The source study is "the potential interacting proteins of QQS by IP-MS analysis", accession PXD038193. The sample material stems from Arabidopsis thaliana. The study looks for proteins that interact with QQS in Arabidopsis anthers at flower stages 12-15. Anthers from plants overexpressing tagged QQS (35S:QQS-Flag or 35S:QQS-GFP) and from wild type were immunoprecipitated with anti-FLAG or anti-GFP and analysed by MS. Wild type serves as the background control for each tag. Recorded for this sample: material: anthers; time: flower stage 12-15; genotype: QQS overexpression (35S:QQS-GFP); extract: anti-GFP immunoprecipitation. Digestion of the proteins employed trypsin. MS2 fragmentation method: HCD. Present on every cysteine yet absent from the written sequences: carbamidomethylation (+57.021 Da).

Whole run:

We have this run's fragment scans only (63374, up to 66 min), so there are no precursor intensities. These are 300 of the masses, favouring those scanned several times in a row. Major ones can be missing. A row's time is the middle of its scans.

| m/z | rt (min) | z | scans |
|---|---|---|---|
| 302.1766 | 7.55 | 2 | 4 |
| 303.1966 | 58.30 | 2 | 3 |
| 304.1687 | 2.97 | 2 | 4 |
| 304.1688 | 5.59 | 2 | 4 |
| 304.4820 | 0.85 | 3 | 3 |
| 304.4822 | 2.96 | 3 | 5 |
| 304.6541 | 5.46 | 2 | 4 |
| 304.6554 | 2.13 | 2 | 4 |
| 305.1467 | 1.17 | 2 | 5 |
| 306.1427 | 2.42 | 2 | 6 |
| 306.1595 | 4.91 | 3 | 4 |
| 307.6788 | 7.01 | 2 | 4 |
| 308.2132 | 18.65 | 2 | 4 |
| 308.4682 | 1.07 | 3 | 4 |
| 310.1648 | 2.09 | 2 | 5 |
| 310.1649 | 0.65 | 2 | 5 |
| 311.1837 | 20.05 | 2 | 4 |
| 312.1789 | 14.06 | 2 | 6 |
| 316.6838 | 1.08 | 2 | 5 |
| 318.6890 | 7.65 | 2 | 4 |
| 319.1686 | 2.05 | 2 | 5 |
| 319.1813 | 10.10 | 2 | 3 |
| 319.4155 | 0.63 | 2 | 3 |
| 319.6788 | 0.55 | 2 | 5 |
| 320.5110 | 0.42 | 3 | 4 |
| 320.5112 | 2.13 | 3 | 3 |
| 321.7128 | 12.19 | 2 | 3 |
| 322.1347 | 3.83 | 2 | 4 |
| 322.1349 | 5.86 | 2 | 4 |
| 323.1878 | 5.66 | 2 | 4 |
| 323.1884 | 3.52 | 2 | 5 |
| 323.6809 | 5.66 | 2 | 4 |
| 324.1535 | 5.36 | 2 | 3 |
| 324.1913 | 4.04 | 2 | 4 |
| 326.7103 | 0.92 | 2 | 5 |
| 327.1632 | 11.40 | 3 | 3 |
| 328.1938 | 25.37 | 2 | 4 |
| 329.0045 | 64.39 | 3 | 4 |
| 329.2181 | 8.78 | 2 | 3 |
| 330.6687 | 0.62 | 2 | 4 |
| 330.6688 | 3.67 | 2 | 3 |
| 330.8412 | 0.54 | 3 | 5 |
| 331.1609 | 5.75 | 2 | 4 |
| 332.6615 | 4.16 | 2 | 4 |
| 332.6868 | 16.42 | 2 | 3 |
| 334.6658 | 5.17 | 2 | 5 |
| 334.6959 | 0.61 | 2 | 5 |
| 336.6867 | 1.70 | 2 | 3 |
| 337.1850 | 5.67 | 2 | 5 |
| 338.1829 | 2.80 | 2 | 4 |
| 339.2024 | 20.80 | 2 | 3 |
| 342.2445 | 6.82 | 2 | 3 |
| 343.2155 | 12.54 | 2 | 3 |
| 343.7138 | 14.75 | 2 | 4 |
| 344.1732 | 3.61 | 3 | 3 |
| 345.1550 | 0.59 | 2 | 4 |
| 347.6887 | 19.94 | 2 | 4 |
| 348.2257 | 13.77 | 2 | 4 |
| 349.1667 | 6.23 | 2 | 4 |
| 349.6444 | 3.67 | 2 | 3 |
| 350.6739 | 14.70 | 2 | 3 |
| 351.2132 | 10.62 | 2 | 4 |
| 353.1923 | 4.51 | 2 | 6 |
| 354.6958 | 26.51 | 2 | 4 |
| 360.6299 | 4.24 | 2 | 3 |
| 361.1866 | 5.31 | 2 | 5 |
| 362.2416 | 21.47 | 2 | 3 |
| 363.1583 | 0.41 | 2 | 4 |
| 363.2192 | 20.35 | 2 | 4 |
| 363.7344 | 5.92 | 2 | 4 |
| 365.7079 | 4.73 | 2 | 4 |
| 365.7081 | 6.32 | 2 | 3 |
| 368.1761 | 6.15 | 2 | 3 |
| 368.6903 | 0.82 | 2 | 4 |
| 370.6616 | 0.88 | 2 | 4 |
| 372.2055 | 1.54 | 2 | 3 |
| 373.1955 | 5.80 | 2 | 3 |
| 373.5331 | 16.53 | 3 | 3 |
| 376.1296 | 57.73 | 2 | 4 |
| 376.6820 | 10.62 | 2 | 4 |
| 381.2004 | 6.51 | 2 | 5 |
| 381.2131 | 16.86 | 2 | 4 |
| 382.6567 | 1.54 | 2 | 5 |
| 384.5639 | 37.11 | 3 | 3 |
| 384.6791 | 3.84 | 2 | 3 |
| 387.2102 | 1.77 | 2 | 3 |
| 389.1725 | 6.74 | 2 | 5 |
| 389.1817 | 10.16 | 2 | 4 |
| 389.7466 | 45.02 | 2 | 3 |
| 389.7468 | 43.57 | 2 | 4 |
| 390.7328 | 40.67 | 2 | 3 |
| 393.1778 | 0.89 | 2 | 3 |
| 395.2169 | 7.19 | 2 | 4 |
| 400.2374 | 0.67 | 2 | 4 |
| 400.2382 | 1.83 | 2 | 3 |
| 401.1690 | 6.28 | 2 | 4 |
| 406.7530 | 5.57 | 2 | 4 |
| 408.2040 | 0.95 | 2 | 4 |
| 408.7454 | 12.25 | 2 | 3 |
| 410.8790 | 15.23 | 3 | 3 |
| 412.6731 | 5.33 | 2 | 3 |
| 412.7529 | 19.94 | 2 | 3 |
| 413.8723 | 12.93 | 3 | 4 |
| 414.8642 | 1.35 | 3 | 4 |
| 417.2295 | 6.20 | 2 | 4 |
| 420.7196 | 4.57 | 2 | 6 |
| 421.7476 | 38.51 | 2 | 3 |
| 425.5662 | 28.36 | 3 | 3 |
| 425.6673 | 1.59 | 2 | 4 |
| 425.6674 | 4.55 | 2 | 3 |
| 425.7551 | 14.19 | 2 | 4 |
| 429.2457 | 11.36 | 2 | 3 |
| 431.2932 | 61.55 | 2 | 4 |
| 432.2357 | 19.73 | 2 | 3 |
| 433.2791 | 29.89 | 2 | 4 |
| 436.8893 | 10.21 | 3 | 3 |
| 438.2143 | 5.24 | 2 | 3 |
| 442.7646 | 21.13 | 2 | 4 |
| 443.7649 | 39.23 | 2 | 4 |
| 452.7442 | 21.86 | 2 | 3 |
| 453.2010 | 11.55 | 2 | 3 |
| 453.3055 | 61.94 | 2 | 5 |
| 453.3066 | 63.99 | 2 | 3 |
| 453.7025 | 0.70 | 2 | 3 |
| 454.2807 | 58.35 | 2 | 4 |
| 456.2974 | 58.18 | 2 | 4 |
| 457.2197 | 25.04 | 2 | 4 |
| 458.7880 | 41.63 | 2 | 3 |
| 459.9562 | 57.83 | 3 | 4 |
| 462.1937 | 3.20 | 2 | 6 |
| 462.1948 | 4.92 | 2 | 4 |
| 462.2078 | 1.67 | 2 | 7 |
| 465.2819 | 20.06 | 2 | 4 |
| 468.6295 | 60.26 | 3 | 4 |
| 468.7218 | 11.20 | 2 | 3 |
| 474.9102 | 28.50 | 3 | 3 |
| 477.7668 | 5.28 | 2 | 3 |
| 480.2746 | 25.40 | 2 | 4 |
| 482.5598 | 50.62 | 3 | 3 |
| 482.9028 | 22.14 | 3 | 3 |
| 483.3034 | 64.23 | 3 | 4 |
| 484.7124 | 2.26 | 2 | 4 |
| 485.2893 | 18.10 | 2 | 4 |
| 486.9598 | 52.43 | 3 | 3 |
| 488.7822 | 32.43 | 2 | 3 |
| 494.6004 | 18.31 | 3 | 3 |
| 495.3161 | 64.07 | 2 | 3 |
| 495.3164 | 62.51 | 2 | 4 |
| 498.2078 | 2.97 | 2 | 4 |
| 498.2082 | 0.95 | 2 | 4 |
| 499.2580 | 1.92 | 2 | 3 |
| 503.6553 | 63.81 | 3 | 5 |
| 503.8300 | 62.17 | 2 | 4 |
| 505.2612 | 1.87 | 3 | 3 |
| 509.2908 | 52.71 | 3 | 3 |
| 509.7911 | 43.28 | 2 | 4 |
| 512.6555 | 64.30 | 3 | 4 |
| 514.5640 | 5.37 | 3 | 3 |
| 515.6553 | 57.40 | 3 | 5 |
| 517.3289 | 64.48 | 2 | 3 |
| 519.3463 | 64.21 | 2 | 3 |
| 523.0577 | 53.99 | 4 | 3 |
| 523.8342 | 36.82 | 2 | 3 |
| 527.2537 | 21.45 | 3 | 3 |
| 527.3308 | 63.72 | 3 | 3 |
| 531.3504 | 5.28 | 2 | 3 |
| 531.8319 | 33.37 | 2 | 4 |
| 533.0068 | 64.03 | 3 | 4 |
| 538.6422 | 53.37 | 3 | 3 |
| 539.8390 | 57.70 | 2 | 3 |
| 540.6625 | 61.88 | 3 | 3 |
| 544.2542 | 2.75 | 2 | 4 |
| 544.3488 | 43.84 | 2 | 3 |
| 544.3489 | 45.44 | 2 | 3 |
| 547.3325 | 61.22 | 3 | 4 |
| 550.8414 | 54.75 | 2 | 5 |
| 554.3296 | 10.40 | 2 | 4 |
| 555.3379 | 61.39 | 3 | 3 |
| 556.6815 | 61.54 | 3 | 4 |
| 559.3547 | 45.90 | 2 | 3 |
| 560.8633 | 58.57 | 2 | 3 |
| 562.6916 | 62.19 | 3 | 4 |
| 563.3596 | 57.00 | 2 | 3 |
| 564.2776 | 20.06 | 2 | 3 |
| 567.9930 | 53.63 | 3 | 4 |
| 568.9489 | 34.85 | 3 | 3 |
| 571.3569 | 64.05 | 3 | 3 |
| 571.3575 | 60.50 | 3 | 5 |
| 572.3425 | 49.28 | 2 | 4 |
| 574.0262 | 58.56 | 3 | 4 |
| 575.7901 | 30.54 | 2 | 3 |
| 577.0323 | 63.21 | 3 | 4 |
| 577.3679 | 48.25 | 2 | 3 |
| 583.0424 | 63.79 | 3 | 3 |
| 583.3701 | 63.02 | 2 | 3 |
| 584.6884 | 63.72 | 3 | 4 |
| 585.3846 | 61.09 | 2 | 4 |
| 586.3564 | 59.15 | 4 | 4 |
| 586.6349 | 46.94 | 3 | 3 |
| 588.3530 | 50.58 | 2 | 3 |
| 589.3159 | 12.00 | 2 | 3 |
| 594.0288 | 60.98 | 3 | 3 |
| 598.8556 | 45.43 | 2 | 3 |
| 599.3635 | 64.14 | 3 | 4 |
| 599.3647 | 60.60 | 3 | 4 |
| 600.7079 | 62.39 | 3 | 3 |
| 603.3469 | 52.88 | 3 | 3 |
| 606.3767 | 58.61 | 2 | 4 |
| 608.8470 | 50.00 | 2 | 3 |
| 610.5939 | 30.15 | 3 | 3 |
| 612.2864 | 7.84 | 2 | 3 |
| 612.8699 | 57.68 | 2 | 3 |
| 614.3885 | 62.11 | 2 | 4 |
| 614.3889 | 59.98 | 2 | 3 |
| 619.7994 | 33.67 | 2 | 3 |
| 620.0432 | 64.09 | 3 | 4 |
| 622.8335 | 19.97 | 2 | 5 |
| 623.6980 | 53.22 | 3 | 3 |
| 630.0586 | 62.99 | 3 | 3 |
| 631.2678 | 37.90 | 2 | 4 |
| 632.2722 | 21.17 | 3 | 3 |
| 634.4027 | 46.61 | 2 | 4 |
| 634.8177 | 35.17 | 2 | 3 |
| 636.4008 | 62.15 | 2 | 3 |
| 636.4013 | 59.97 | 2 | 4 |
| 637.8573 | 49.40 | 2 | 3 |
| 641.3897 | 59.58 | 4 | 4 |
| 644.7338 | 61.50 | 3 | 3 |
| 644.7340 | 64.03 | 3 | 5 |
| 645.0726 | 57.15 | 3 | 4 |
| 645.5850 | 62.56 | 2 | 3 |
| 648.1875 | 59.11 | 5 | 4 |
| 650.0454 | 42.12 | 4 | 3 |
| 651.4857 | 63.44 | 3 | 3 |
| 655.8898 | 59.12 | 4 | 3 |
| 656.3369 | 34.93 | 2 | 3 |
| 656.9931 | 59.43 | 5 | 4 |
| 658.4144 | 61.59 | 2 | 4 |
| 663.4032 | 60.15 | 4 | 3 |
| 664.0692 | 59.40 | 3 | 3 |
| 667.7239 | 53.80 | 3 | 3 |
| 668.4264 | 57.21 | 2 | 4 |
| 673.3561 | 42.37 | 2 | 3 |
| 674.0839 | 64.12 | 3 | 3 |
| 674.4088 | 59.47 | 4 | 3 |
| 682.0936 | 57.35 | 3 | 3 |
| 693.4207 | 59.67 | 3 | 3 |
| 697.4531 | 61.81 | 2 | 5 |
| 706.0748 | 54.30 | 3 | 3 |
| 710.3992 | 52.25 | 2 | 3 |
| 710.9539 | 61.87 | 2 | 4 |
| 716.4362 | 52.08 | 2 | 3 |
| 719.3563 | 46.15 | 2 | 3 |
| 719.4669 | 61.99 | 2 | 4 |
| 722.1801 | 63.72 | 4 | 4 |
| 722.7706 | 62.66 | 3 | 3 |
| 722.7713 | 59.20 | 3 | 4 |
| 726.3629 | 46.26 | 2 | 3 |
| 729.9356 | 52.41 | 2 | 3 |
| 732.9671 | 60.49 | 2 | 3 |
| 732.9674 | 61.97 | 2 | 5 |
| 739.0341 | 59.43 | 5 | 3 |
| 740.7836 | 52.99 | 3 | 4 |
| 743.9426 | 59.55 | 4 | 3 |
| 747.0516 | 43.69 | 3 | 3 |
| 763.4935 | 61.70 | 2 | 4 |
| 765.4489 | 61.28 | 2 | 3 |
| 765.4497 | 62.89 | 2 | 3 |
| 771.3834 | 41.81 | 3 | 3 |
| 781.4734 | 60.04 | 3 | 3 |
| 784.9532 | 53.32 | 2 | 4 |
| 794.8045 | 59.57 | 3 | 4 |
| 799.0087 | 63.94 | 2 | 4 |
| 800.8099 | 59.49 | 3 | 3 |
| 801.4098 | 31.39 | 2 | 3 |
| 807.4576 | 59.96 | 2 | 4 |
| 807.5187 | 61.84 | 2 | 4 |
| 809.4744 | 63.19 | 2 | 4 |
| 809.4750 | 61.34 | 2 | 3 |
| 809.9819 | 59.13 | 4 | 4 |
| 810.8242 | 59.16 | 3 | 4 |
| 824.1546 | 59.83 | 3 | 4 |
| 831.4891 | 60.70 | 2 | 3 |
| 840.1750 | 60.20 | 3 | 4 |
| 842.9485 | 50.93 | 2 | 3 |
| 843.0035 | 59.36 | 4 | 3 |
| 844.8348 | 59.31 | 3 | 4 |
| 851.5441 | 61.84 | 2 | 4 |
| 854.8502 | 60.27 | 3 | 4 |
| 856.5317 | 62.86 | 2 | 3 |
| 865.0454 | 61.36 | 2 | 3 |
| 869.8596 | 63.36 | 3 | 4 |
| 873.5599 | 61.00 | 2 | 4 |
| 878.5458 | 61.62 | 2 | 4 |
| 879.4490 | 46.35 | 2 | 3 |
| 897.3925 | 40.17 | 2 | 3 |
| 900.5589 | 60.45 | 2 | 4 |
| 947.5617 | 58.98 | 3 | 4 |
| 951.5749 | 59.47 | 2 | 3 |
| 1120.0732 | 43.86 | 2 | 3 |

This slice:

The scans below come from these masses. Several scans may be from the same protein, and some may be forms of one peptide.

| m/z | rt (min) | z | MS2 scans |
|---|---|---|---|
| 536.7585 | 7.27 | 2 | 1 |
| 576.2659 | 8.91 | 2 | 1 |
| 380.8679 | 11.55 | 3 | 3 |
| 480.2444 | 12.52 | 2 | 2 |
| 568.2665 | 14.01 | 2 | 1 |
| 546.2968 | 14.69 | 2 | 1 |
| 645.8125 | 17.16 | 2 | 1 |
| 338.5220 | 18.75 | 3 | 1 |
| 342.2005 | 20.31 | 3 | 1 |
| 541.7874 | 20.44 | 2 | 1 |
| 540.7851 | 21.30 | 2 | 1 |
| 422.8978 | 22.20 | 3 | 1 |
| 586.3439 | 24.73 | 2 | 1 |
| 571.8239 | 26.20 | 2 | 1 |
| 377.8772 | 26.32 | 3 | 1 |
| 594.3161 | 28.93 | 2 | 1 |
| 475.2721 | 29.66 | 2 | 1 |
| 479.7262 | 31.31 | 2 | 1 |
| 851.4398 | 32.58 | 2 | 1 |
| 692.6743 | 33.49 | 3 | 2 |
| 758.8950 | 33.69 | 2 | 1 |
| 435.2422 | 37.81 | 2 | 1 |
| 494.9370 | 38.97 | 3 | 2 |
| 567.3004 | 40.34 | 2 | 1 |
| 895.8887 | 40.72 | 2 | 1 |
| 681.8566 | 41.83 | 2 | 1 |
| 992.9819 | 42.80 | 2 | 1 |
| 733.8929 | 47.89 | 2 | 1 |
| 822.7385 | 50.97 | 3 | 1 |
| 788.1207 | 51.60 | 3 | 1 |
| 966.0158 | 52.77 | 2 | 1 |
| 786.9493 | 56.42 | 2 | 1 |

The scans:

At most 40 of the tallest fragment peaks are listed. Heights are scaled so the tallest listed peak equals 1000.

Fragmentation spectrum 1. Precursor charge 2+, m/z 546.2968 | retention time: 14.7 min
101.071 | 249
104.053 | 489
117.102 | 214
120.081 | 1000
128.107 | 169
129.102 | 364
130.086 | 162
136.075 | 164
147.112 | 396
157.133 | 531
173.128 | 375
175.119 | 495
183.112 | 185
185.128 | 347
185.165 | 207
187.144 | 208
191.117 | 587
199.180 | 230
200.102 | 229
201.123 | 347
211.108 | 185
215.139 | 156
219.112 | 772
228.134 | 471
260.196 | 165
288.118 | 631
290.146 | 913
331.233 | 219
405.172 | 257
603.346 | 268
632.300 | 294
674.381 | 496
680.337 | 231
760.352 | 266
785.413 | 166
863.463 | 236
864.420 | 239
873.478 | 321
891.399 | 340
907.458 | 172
Fragment ions: 101.071 -> Q immonium, 120.081 -> F immonium, 129.102 -> y1-H2O, 130.086 -> y1-NH3, 147.112 -> y1, 191.117 -> a2, 219.112 -> b2, 290.146 -> b3, 603.346 -> y5, 674.381 -> y6, 785.413 -> y7-NH3, 873.478 -> y8
Peptide matches:
* FAAQASLQQK (0.99)

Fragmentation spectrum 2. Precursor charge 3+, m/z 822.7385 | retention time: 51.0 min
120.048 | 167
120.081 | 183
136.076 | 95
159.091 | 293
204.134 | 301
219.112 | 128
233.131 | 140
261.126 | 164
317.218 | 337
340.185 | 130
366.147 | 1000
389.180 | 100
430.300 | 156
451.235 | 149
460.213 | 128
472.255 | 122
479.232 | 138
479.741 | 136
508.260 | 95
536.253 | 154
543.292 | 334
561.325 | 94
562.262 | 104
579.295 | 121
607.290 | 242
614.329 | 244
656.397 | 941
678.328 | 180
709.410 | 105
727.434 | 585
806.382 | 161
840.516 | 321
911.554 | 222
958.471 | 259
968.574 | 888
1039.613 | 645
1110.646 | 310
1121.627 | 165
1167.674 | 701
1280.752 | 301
Fragment ions: none made
Peptide matches: unknown
A peptide near this m/z would explain some peaks: FAM[Oxidation]LGAAGAIAPEILGK (2+, m/z 823.45): 204.134 -> y2, 219.112 -> b2, 317.218 -> y3, 366.147 -> b3, 430.300 -> y4, 479.232 -> b4, 536.253 -> b5, 607.290 -> b6, 656.397 -> y6, 678.328 -> b7, 727.434 -> y7, 806.382 -> b9, 840.516 -> y8, 911.554 -> y9, 968.574 -> y10, 1039.613 -> y11, 1110.646 -> y12, 1167.674 -> y13, 1280.752 -> y14

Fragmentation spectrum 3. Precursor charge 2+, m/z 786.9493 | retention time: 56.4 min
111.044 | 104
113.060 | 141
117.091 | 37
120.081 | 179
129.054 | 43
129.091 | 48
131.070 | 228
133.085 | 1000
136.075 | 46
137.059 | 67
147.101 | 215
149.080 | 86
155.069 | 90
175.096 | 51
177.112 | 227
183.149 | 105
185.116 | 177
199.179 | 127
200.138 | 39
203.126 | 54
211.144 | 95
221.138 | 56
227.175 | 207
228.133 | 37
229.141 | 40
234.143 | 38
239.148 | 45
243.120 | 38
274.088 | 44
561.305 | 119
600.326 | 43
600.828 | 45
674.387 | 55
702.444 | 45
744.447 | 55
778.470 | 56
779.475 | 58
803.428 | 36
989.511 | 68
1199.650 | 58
Fragment ions: 120.081 -> F immonium, 199.179 -> a2, 227.175 -> b2, 234.143 -> y2, 561.305 -> y5, 600.326 -> y10^2, 600.828 -> y10^2 isotope, 674.387 -> y6, 803.428 -> y7, 989.511 -> y8, 1199.650 -> y10
Peptide matches:
* LLFPLWELPVMSK (0.99)

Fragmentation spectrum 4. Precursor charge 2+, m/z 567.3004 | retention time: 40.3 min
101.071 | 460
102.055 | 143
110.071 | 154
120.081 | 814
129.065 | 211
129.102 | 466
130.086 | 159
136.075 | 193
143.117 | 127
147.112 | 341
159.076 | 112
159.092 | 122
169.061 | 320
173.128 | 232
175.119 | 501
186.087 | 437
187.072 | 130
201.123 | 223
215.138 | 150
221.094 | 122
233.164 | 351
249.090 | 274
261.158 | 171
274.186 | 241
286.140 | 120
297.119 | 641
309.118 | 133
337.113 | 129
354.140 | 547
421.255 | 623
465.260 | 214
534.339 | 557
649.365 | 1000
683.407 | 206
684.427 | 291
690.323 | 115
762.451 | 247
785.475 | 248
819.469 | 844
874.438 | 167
Fragment ions: 101.071 -> Q immonium, 102.055 -> a1, 120.081 -> F immonium, 159.076 -> a2, 169.061 -> b2-H2O, 175.119 -> y1, 186.087 -> GQ internal, 187.072 -> b2, 233.164 -> IF-CO internal, 261.158 -> IF internal, 274.186 -> y2, 286.140 -> GLD internal, 297.119 -> b3-H2O, 354.140 -> b4-H2O, 421.255 -> y3, 465.260 -> y8-H2O^2, 534.339 -> y4, 649.365 -> y5, 762.451 -> y6, 819.469 -> y7
Peptide matches:
* EGQGLDIFVR (0.99)

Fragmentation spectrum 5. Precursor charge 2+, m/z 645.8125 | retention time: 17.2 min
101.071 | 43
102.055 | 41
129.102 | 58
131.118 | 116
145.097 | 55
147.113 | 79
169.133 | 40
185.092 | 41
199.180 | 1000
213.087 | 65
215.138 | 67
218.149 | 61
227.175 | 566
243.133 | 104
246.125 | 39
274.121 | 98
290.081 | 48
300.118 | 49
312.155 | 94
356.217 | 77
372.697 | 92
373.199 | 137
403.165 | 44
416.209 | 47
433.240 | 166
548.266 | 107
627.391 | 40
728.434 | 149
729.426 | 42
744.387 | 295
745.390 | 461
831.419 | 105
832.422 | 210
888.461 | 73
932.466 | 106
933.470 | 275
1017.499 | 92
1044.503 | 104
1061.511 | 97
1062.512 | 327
Fragment ions: 101.071 -> Q immonium, 102.055 -> E immonium, 129.102 -> y1-H2O, 147.113 -> y1, 246.125 -> a2, 274.121 -> b2, 403.165 -> b3, 728.434 -> y7, 888.461 -> y8, 1017.499 -> y9
Peptide matches:
* LCECPTVQGVK (0.90)
Likely interfering peptide: LLETSPVDSQAK (2+, m/z 644.34): 218.149 -> y2, 227.175 -> b2, 356.217 -> b3, 433.240 -> y4, 548.266 -> y5, 744.387 -> y7, 831.419 -> y8, 932.466 -> y9, 1061.511 -> y10

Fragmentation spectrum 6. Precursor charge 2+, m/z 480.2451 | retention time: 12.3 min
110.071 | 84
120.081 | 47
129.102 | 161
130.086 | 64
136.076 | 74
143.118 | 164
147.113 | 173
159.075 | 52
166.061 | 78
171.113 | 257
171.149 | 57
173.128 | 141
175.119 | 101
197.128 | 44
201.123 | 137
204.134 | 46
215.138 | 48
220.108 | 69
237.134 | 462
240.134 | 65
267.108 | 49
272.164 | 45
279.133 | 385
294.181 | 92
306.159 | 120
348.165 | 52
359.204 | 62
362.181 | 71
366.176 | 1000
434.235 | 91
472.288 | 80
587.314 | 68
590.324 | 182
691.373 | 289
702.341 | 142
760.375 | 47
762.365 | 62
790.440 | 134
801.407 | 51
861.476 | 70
Fragment ions: 159.075 -> b2, 175.119 -> y1, 240.134 -> b3-H2O, 359.204 -> y3, 472.288 -> y4, 587.314 -> y5, 702.341 -> y6, 801.407 -> y7
Peptide matches:
* GTVDDISPR (0.90)

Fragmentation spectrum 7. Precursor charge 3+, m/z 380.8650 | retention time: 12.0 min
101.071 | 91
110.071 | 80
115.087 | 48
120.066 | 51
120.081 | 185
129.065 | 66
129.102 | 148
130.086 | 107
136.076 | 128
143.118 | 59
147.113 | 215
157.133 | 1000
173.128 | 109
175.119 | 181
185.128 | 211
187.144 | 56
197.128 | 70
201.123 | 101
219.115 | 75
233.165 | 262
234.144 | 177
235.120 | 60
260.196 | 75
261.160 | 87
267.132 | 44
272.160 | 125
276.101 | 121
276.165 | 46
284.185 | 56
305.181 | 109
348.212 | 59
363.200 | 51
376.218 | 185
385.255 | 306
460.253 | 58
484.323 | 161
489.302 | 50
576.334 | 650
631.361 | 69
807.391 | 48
Fragment ions: 110.071 -> H immonium, 136.076 -> Y immonium, 175.119 -> y1, 197.128 -> b2, 276.165 -> y2, 363.200 -> y3, 460.253 -> y4, 807.391 -> y7
Peptide matches:
* VPHPSYPSTR (0.90)

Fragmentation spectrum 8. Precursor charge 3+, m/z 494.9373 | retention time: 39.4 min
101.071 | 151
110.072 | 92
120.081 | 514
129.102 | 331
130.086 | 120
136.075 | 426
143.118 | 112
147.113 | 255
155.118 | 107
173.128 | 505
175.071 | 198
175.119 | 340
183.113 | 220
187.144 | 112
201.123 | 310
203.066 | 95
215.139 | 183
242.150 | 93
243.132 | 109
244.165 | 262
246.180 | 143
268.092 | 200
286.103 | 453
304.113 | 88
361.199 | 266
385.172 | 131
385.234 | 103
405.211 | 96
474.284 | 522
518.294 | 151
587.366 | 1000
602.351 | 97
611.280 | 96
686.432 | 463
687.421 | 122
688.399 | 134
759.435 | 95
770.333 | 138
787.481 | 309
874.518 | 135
Fragment ions: 101.071 -> Q immonium, 175.119 -> y1, 405.211 -> y3, 518.294 -> y4, 611.280 -> b6, 688.399 -> y6, 759.435 -> y7
Peptide matches:
* PGEQQALAGIITER (0.85)

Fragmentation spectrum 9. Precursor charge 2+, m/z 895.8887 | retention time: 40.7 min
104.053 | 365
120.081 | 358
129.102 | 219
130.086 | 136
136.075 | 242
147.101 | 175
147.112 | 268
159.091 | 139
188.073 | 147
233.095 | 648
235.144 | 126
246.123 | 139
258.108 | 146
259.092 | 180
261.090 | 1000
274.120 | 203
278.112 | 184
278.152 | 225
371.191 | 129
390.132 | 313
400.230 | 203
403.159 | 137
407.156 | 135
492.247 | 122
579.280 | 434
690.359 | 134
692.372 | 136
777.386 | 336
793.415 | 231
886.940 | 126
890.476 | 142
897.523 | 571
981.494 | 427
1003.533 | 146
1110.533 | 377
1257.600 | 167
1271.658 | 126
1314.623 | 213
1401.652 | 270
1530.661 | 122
Fragment ions: 104.053 -> M immonium, 120.081 -> F immonium, 129.102 -> y1-H2O, 130.086 -> y1-NH3, 147.112 -> y1, 233.095 -> a2, 259.092 -> EE internal, 261.090 -> b2, 278.152 -> y2, 390.132 -> b3, 492.247 -> y4, 579.280 -> y5, 793.415 -> y7, 981.494 -> y9, 1110.533 -> y10, 1257.600 -> y11, 1314.623 -> y12, 1401.652 -> y13
Peptide matches:
* MEESGFESTTISDVMK (0.90)

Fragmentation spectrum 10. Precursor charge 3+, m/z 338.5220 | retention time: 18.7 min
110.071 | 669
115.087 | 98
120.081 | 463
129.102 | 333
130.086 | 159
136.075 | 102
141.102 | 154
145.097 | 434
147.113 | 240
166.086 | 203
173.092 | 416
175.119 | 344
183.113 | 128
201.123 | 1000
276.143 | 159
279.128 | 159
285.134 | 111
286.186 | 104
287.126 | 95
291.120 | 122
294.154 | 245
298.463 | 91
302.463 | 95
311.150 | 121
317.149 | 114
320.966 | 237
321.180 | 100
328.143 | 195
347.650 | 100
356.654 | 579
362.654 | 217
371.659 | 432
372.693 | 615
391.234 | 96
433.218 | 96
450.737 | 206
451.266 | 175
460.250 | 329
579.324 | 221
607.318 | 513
Fragment ions: 110.071 -> H immonium, 120.081 -> F immonium, 175.119 -> y1, 294.154 -> GVH internal, 372.693 -> y6^2, 450.737 -> y8^2, 460.250 -> y4, 607.318 -> y5
Peptide matches:
* IGVHFSPTR (0.99)

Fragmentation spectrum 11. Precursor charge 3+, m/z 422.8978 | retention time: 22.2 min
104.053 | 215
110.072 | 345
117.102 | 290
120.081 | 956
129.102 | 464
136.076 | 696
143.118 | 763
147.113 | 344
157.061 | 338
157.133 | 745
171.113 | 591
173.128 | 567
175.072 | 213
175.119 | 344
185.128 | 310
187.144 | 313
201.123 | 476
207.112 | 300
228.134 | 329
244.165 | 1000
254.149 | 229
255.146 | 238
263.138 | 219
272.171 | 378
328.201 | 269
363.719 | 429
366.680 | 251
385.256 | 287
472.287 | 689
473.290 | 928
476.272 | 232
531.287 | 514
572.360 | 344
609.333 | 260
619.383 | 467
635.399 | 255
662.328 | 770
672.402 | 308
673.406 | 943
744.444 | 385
Fragment ions: 110.072 -> H immonium, 175.072 -> a2, 175.119 -> y1, 255.146 -> y2-NH3, 272.171 -> y2, 385.256 -> y3, 476.272 -> y8^2, 635.399 -> y5
Peptide matches:
* SDLSTQHILPR (0.90)

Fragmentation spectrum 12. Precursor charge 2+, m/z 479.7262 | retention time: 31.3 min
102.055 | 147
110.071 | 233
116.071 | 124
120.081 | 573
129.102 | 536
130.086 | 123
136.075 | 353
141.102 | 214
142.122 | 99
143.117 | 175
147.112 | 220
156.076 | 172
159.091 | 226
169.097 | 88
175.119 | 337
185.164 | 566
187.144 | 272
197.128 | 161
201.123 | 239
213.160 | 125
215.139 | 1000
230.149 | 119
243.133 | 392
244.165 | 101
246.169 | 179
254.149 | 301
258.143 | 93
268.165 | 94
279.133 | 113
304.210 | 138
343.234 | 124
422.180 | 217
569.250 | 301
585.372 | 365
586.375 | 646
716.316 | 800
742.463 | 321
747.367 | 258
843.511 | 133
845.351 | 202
Fragment ions: 102.055 -> E immonium, 120.081 -> F immonium, 175.119 -> y1, 215.139 -> a2, 243.133 -> b2, 422.180 -> y3, 569.250 -> y4, 716.316 -> y5, 845.351 -> y6
Peptide matches:
* LEFFCSR (0.98)

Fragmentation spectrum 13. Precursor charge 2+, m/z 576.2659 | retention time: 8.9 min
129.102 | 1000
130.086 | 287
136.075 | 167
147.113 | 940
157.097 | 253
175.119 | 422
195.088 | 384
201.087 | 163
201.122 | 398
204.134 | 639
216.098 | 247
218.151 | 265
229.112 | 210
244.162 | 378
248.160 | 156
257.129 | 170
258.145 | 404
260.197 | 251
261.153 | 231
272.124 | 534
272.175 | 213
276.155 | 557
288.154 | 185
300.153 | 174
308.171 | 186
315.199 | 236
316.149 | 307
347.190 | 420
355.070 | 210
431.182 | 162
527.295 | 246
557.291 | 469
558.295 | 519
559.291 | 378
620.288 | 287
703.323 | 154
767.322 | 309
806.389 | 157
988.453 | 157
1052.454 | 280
Fragment ions: 129.102 -> a2, 130.086 -> y1-NH3, 147.113 -> y1, 157.097 -> b2, 261.153 -> y2, 272.124 -> b3, 620.288 -> y5, 703.323 -> y6-CH4SO, 767.322 -> y6, 988.453 -> y9-CH4SO, 1052.454 -> y9
Peptide matches:
* VGDIM[Oxidation]TEENK (0.99)

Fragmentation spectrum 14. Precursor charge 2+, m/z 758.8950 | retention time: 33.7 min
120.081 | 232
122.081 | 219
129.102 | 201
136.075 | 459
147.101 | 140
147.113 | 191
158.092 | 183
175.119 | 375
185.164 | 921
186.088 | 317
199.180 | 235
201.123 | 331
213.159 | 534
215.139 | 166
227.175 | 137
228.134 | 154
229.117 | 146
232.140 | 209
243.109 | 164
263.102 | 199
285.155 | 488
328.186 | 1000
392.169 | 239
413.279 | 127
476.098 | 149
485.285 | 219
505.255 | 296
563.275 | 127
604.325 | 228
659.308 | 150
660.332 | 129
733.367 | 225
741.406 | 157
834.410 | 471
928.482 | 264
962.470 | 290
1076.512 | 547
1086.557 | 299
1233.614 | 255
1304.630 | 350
Fragment ions: 158.092 -> y1-NH3, 175.119 -> y1, 185.164 -> a2, 201.123 -> DI-CO internal, 213.159 -> b2, 228.134 -> IN internal, 229.117 -> DI internal, 232.140 -> y2, 243.109 -> NQ internal, 328.186 -> b3, 392.169 -> y3, 505.255 -> y4, 604.325 -> y5, 733.367 -> y6, 834.410 -> y7, 962.470 -> y8, 1076.512 -> y9, 1304.630 -> y11
Peptide matches:
* IVDINQTEVLCGR (0.99)

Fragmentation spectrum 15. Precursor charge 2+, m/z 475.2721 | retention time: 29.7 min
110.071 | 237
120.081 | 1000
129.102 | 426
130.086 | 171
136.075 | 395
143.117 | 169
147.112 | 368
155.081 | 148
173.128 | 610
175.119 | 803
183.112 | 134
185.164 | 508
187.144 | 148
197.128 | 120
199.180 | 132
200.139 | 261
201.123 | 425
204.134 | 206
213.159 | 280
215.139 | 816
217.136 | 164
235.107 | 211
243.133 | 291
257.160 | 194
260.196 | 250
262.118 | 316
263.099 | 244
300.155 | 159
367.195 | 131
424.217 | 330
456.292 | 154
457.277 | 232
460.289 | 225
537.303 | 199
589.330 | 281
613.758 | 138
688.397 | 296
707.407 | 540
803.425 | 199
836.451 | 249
Fragment ions: 129.102 -> y1-H2O, 130.086 -> y1-NH3, 136.075 -> Y immonium, 147.112 -> y1, 204.134 -> y2, 215.139 -> a2, 243.133 -> b2, 300.155 -> b3, 367.195 -> y3, 424.217 -> y4, 537.303 -> y5, 707.407 -> y7, 803.425 -> b8, 836.451 -> y8
Peptide matches:
* IEGLLGYGK (0.99)

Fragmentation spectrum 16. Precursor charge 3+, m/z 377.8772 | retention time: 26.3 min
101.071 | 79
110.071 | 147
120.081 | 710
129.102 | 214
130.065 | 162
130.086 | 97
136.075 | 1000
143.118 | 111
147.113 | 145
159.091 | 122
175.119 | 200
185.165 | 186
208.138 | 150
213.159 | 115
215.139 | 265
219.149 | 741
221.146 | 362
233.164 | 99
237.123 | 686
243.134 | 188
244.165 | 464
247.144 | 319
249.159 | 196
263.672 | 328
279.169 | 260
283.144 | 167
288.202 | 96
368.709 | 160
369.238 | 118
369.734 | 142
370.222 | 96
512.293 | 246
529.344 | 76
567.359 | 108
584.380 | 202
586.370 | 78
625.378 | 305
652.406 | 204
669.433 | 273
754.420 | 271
Fragment ions: 110.071 -> H immonium, 136.075 -> Y immonium, 175.119 -> y1, 237.123 -> a2, 288.202 -> y2, 368.709 -> y6-H2O^2, 512.293 -> y4, 625.378 -> y5, 754.420 -> y6
Peptide matches:
* TYIEISHLR (0.98)

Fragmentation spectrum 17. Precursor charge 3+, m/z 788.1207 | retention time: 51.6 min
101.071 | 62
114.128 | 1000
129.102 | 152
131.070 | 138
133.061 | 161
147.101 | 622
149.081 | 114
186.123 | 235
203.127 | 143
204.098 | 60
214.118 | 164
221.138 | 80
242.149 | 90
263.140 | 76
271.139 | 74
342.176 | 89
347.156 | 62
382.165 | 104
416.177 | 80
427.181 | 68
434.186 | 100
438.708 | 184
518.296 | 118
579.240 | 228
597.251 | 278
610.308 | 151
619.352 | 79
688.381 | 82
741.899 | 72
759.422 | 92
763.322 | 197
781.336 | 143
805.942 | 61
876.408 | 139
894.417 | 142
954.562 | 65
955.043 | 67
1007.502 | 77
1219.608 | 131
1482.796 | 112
Fragment ions: 101.071 -> Q immonium, 186.123 -> a2, 214.118 -> b2, 271.139 -> b3, 342.176 -> b4, 518.296 -> y4, 741.899 -> y14^2, 759.422 -> y7, 805.942 -> y15^2, 954.562 -> y18^2, 1482.796 -> y14
Peptide matches:
* NVGALVVVKPGEQQALAGIITER (0.90)

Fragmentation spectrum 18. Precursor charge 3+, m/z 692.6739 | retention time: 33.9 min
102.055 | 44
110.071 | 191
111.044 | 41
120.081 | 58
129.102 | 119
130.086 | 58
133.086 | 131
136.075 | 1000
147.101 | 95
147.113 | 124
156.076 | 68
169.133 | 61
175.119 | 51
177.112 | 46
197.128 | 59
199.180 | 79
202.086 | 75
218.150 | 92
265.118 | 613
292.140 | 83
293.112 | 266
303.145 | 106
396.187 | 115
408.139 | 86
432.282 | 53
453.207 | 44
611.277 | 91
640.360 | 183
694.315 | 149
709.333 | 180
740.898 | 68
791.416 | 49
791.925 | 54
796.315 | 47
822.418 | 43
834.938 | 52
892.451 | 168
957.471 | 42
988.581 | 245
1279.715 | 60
Fragment ions: 102.055 -> E immonium, 110.071 -> H immonium, 120.081 -> F immonium, 129.102 -> y1-H2O, 130.086 -> y1-NH3, 136.075 -> Y immonium, 147.113 -> y1, 218.150 -> y2, 265.118 -> a2, 292.140 -> PGH internal, 293.112 -> b2, 408.139 -> b3, 432.282 -> y4, 640.360 -> y13^2, 740.898 -> y15^2, 791.416 -> y16^2, 791.925 -> y16^2 isotope, 834.938 -> y17^2, 892.451 -> y18^2, 988.581 -> y10, 1279.715 -> y13
Peptide matches:
* YEDSTSNPGHPFAAGITLAK (0.90)

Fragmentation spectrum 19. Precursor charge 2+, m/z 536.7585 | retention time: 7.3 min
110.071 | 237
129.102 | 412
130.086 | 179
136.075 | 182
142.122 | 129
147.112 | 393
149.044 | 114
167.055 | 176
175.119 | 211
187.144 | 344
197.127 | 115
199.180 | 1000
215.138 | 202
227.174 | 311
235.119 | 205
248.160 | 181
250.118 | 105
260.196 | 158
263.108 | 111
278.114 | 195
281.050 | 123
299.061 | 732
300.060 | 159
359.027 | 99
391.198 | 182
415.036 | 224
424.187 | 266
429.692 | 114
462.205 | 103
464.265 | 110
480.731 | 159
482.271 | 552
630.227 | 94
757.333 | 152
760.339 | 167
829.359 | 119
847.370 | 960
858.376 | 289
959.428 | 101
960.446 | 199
Fragment ions: 110.071 -> H immonium, 129.102 -> y1-H2O, 130.086 -> y1-NH3, 147.112 -> y1, 187.144 -> a2, 197.127 -> b2-H2O, 215.138 -> b2, 248.160 -> y2, 429.692 -> y7^2, 464.265 -> y4-H2O, 482.271 -> y4, 757.333 -> y6, 858.376 -> y7, 959.428 -> y8
Peptide matches:
* LTTCDPHTK (0.99)

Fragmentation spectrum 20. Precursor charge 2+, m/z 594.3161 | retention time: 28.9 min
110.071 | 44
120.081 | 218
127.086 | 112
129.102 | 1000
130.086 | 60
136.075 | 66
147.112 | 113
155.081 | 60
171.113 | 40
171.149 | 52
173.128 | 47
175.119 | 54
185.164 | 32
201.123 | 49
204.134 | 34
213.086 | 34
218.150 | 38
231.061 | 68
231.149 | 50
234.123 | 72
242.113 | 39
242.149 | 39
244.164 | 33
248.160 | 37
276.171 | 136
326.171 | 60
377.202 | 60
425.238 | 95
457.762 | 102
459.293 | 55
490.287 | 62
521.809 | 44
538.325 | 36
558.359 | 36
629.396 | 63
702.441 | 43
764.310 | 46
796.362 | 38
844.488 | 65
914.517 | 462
Fragment ions: 129.102 -> y1-H2O, 130.086 -> y1-NH3, 147.112 -> y1, 201.123 -> y2-NH3, 218.150 -> y2, 231.061 -> b2, 459.293 -> y4, 558.359 -> y5, 629.396 -> y6, 844.488 -> y8
Peptide matches:
* DDLSQAVLQAK (0.90)

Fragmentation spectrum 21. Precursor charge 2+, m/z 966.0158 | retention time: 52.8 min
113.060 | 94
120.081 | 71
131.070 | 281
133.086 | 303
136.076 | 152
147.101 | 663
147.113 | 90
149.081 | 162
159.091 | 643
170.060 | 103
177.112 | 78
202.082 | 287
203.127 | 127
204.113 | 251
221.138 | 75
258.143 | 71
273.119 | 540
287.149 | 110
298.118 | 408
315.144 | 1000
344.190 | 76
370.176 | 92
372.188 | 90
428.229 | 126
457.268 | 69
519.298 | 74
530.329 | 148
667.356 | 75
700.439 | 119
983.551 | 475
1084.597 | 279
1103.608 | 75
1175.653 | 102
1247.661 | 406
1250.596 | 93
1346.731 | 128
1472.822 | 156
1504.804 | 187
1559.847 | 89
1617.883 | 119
Fragment ions: 147.113 -> y1, 202.082 -> b2, 273.119 -> b3, 344.190 -> a4, 372.188 -> b4, 519.298 -> y4, 1103.608 -> y10
Peptide matches:
* SNAVSPTVALETAAVLQMK at M+1 (0.45)

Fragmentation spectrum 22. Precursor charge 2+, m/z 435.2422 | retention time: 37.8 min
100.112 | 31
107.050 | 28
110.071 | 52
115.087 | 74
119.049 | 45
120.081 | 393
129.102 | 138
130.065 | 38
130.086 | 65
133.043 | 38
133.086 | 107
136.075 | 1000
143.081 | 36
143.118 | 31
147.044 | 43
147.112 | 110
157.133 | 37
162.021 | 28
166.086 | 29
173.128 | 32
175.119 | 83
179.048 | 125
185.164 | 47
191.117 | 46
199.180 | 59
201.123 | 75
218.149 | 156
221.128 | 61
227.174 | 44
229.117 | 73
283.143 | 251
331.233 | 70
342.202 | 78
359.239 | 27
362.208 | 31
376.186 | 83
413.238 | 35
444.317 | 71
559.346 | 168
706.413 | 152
Fragment ions: 120.081 -> F immonium, 129.102 -> y1-H2O, 130.086 -> y1-NH3, 136.075 -> Y immonium, 147.112 -> y1, 199.180 -> LL-CO internal, 201.123 -> y2-NH3, 218.149 -> y2, 227.174 -> LL internal, 229.117 -> DL internal, 283.143 -> a2, 331.233 -> y3, 342.202 -> DLL internal, 376.186 -> FDL internal, 413.238 -> DLLA internal, 444.317 -> y4, 559.346 -> y5, 706.413 -> y6
Peptide matches:
* YFDLLAK (0.99)

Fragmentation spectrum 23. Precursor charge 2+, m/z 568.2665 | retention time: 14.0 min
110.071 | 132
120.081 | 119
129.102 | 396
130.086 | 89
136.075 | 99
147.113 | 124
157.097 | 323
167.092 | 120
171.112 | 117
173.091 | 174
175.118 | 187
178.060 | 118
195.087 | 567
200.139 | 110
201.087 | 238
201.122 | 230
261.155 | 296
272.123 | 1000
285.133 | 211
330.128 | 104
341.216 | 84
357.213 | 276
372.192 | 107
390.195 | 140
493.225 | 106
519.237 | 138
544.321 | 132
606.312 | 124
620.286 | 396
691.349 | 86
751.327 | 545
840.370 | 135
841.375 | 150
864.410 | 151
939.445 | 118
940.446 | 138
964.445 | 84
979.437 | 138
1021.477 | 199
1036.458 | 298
Against scan 13, this peptide measures about 16.00 Da lighter. Shared peaks include that scan's b2, b3, y1, y2 and y5. Shifted by that mass: scan 13's y6 to 751.327, y9 to 1036.458.
Fragment ions: 129.102 -> a2, 130.086 -> y1-NH3, 147.113 -> y1, 157.097 -> b2, 261.155 -> y2, 272.123 -> b3, 390.195 -> y3, 519.237 -> y4, 620.286 -> y5, 751.327 -> y6, 864.410 -> y7, 979.437 -> y8, 1036.458 -> y9
Peptide matches:
* VGDIMTEENK (0.99)

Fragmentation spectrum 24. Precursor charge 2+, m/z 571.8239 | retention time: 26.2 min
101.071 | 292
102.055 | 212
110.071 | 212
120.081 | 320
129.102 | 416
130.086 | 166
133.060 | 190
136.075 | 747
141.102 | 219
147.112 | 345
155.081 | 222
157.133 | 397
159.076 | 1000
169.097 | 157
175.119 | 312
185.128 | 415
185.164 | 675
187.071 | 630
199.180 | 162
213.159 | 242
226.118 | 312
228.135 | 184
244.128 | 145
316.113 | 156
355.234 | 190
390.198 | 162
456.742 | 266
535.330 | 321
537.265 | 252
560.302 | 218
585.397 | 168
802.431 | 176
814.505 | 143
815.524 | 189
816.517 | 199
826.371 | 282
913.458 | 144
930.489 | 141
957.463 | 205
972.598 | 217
Fragment ions: 101.071 -> Q immonium, 102.055 -> E immonium, 129.102 -> y1-H2O, 130.086 -> y1-NH3, 147.112 -> y1, 185.164 -> a2, 213.159 -> b2, 456.742 -> y8-H2O^2, 560.302 -> y5, 802.431 -> y7, 913.458 -> y8-NH3, 930.489 -> y8
Peptide matches:
* LVQELDANLK (0.90)

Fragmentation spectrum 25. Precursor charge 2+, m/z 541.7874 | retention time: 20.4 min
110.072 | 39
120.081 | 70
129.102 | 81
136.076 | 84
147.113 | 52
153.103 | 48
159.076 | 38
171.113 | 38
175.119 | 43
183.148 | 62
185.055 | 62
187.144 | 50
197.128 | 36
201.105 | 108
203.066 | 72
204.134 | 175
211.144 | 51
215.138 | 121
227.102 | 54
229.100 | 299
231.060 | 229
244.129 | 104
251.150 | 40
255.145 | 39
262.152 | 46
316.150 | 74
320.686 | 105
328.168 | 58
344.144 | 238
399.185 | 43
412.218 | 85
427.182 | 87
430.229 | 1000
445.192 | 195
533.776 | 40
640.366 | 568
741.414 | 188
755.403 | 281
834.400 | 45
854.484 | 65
Fragment ions: 175.119 -> y1, 201.105 -> a2, 229.100 -> b2, 255.145 -> y2-NH3, 328.168 -> b3, 755.403 -> y7
Peptide matches:
* PMVPVSEAPR (0.45)

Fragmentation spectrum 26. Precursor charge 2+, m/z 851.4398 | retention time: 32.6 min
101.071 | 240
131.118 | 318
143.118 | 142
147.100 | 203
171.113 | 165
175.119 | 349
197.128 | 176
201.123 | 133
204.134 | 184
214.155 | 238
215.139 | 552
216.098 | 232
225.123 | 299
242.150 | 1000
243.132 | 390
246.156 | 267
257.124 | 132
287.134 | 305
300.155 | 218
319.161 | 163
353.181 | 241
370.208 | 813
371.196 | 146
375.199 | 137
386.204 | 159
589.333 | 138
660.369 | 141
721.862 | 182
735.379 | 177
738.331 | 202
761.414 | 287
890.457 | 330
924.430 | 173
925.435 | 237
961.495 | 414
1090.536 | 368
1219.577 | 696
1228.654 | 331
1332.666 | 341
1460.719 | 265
Fragment ions: 101.071 -> Q immonium, 175.119 -> y1, 197.128 -> TL-H2O internal, 214.155 -> a2, 215.139 -> TL internal, 225.123 -> b2-NH3, 242.150 -> b2, 243.132 -> IE internal, 246.156 -> y2, 257.124 -> QQ internal, 353.181 -> b3-NH3, 370.208 -> b3, 375.199 -> y3, 589.333 -> y5, 660.369 -> y6, 721.862 -> y13-H2O^2, 761.414 -> y7, 890.457 -> y8, 924.430 -> b8-NH3, 961.495 -> y9, 1090.536 -> y10, 1219.577 -> y11, 1332.666 -> y12, 1460.719 -> y13
Peptide matches:
* LQQIEEAETATLEAR (0.99)

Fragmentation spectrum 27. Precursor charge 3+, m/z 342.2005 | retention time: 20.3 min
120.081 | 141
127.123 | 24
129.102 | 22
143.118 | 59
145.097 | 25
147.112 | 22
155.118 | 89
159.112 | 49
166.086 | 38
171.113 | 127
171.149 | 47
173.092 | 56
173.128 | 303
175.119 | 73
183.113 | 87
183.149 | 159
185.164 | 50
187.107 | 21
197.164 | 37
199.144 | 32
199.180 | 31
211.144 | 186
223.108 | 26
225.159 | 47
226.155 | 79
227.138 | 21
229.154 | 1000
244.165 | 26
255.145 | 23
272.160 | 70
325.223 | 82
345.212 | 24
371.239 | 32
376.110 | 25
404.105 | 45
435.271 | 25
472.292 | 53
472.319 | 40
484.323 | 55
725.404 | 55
Fragment ions: 159.112 -> a2, 175.119 -> y1, 187.107 -> b2, 725.404 -> y6
Peptide matches:
* VSISNVHIR (0.90)

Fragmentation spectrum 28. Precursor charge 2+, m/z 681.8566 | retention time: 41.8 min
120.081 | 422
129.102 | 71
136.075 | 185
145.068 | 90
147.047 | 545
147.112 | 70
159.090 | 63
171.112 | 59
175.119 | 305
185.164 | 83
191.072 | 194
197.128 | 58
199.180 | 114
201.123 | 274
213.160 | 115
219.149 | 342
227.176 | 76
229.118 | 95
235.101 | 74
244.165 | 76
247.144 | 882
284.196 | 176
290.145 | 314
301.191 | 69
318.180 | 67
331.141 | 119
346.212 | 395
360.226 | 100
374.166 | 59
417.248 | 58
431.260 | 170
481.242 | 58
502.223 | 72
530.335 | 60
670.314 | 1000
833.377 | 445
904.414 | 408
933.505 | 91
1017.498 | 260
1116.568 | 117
Fragment ions: 120.081 -> F immonium, 136.075 -> Y immonium, 175.119 -> y1, 185.164 -> VL-CO internal, 213.160 -> VL internal, 219.149 -> a2, 247.144 -> b2, 284.196 -> VLA internal, 290.145 -> y2, 346.212 -> b3, 360.226 -> FVL internal, 502.223 -> y4, 530.335 -> b5, 670.314 -> y6, 833.377 -> y7, 904.414 -> y8, 1017.498 -> y9, 1116.568 -> y10
Peptide matches:
* VFVLAYPAPDDR (0.99)

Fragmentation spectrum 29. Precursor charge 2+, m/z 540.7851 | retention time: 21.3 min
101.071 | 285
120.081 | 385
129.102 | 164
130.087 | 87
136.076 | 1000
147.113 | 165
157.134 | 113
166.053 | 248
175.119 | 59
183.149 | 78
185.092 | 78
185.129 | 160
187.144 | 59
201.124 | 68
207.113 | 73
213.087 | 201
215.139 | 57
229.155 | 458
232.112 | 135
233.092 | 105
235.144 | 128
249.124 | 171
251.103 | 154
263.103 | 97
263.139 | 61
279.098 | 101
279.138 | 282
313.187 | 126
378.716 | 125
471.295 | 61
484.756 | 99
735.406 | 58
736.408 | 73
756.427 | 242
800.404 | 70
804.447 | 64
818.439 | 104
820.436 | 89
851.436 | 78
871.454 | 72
Fragment ions: 101.071 -> Q immonium, 120.081 -> F immonium, 129.102 -> y1-H2O, 130.087 -> y1-NH3, 147.113 -> y1, 249.124 -> a2, 804.447 -> y7
Peptide matches:
* FEQLDVTTK (0.90)

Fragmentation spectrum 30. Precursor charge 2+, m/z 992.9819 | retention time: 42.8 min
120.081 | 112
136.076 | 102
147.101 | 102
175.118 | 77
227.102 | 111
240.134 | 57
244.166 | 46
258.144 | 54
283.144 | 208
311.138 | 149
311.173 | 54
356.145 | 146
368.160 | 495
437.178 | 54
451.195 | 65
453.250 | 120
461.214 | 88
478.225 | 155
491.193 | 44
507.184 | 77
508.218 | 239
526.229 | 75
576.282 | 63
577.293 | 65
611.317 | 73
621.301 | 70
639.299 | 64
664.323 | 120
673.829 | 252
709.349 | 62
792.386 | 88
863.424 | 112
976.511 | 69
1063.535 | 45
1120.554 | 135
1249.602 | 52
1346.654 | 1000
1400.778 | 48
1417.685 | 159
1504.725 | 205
Fragment ions: 120.081 -> F immonium, 136.076 -> Y immonium, 175.118 -> y1, 227.102 -> PE internal, 240.134 -> GLS-H2O internal, 258.144 -> GLS internal, 283.144 -> a2, 311.138 -> b2, 368.160 -> b3, 478.225 -> y4, 577.293 -> y5, 621.301 -> b6-H2O, 664.323 -> y6, 673.829 -> y13^2, 709.349 -> y14^2, 792.386 -> y7, 863.424 -> y8, 976.511 -> y9, 1063.535 -> y10, 1120.554 -> y11, 1249.602 -> y12, 1346.654 -> y13, 1417.685 -> y14, 1504.725 -> y15
Peptide matches:
* FYGLSAPEGSLAQSVSSER (0.99)

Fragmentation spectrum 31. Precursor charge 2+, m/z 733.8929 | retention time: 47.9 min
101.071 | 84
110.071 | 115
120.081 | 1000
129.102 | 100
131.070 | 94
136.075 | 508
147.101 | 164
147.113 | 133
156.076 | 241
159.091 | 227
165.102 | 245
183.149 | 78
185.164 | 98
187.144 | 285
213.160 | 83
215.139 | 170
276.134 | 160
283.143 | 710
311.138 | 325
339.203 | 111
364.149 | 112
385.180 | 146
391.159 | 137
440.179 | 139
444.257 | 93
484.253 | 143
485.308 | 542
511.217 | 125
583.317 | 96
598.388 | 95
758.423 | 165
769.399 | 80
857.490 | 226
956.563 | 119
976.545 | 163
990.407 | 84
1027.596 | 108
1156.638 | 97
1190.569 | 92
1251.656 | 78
Fragment ions: 101.071 -> Q immonium, 120.081 -> F immonium, 129.102 -> y1-H2O, 136.075 -> Y immonium, 147.113 -> y1, 283.143 -> a2, 311.138 -> b2, 339.203 -> PLQ internal, 364.149 -> YEA internal, 440.179 -> b3, 485.308 -> y4, 511.217 -> b4, 598.388 -> y5, 758.423 -> y6, 857.490 -> y7, 956.563 -> y8, 1027.596 -> y9, 1156.638 -> y10
Peptide matches:
* FYEAVVCLPLQK (0.99)

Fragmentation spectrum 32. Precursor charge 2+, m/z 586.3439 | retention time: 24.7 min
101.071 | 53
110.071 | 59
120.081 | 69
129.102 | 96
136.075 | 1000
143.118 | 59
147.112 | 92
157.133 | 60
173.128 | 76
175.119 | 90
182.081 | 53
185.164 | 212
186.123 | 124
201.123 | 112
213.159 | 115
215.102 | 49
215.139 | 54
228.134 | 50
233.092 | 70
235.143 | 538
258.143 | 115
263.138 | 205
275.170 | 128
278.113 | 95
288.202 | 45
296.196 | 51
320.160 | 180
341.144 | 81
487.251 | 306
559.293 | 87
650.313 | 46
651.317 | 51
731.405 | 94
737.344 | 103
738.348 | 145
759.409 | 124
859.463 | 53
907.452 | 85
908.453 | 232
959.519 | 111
Fragment ions: 101.071 -> Q immonium, 175.119 -> y1, 185.164 -> a2, 213.159 -> b2, 296.196 -> b3-H2O, 559.293 -> y6, 759.409 -> y8, 959.519 -> y10
Peptide matches:
* LVTVSIGQGAAR (0.75)

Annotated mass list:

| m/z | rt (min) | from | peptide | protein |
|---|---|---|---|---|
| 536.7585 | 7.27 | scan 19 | LTTCDPHTK | chorismate mutase (A0A7G2FDR8) (or a close relative) |
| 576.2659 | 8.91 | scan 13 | VGDIM[Oxidation]TEENK | chorismate mutase (A0A7G2FDR8) |
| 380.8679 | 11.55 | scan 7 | VPHPSYPSTR | Calcium-dependent lipid-binding family protein (A0A1P8AMQ1) |
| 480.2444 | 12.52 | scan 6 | GTVDDISPR | NUP155 |
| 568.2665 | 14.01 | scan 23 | VGDIMTEENK | chorismate mutase (A0A7G2FDR8) |
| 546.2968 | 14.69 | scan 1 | FAAQASLQQK | Calcium-dependent lipid-binding family protein (A0A1P8AMQ1) |
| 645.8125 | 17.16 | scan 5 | LCECPTVQGVK | VSR1 |
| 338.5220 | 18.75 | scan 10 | IGVHFSPTR | Calcium-dependent lipid-binding family protein (A0A1P8AMQ1) |
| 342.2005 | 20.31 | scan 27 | VSISNVHIR | Calcium-dependent lipid-binding family protein (A0A1P8AMQ1) |
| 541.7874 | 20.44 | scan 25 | PMVPVSEAPR (only a guess) | Calcium-dependent lipid-binding family protein (A0A1P8AMQ1), if the peptide is right |
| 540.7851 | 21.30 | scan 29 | FEQLDVTTK | Calcium-dependent lipid-binding family protein (A0A1P8AMQ1) |
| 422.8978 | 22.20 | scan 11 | SDLSTQHILPR | NUP155 |
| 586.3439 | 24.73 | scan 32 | LVTVSIGQGAAR (uncertain) | Calcium-dependent lipid-binding family protein (A0A1P8AMQ1), if the peptide is right |
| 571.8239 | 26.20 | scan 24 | LVQELDANLK | NUP155 |
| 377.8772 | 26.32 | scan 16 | TYIEISHLR | Calcium-dependent lipid-binding family protein (A0A1P8AMQ1) |
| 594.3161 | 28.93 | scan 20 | DDLSQAVLQAK | NUP155 |
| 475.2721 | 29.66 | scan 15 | IEGLLGYGK | Calcium-dependent lipid-binding family protein (A0A1P8AMQ1) |
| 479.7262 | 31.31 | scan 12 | LEFFCSR | Calcium-dependent lipid-binding family protein (A0A1P8AMQ1) |
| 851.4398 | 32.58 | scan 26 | LQQIEEAETATLEAR | Calcium-dependent lipid-binding family protein (A0A1P8AMQ1) |
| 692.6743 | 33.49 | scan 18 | YEDSTSNPGHPFAAGITLAK | Calcium-dependent lipid-binding family protein (A0A1P8AMQ1) |
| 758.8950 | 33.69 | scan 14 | IVDINQTEVLCGR | Calcium-dependent lipid-binding family protein (A0A1P8AMQ1) |
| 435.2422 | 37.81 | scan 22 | YFDLLAK | NUP155 |
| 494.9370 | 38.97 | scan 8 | PGEQQALAGIITER | chorismate mutase (A0A7G2FDR8) |
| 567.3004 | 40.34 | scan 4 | EGQGLDIFVR | Calcium-dependent lipid-binding family protein (A0A1P8AMQ1) |
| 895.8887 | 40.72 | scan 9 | MEESGFESTTISDVMK | chorismate mutase (A0A7G2FDR8) |
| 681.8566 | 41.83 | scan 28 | VFVLAYPAPDDR | Calcium-dependent lipid-binding family protein (A0A1P8AMQ1) |
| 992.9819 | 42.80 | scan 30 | FYGLSAPEGSLAQSVSSER | Calcium-dependent lipid-binding family protein (A0A1P8AMQ1) |
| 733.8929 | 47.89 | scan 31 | FYEAVVCLPLQK | NUP155 |
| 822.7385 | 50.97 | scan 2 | unknown | - |
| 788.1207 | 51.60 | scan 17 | NVGALVVVKPGEQQALAGIITER | chorismate mutase (A0A7G2FDR8) |
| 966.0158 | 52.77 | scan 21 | SNAVSPTVALETAAVLQMK at M+1 (only a guess) | Calcium-dependent lipid-binding family protein (A0A1P8AMQ1), if the peptide is right |
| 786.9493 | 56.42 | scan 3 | LLFPLWELPVMSK | NUP155 |

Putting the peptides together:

- Scans 1, 4, 7, 10, 12, 14, 15, 16, 18, 26, 27, 28, 29 and 30: 14 peptides of Calcium-dependent lipid-binding family protein (At1g48090, A0A1P8AMQ1). These scans cover residues 104-115, 130-144, 172-200, 365-373, 388-397, 555-576, 590-608, 812-821, 829-837, 1225-1231, 1277-1285 and 1525-1534 of its 4173 residues. Scans 21, 25 and 32 may belong here too.
- Scans 3, 6, 11, 20, 22, 24 and 31: 7 peptides of Nuclear pore complex protein NUP155 (NUP155, F4HXV6). These scans cover residues 522-532, 664-676, 815-824, 863-871, 938-949, 1087-1093 and 1130-1140 of its 1464 residues.
- Scans 8, 9, 13, 17, 19 and 23: 5 peptides of chorismate mutase (AT9943_LOCUS18837, A0A7G2FDR8). These scans cover residues 327-342, 372-394, 412-421 and 713-721 of its 1133 residues. 1 of the peptides could also come from a close relative.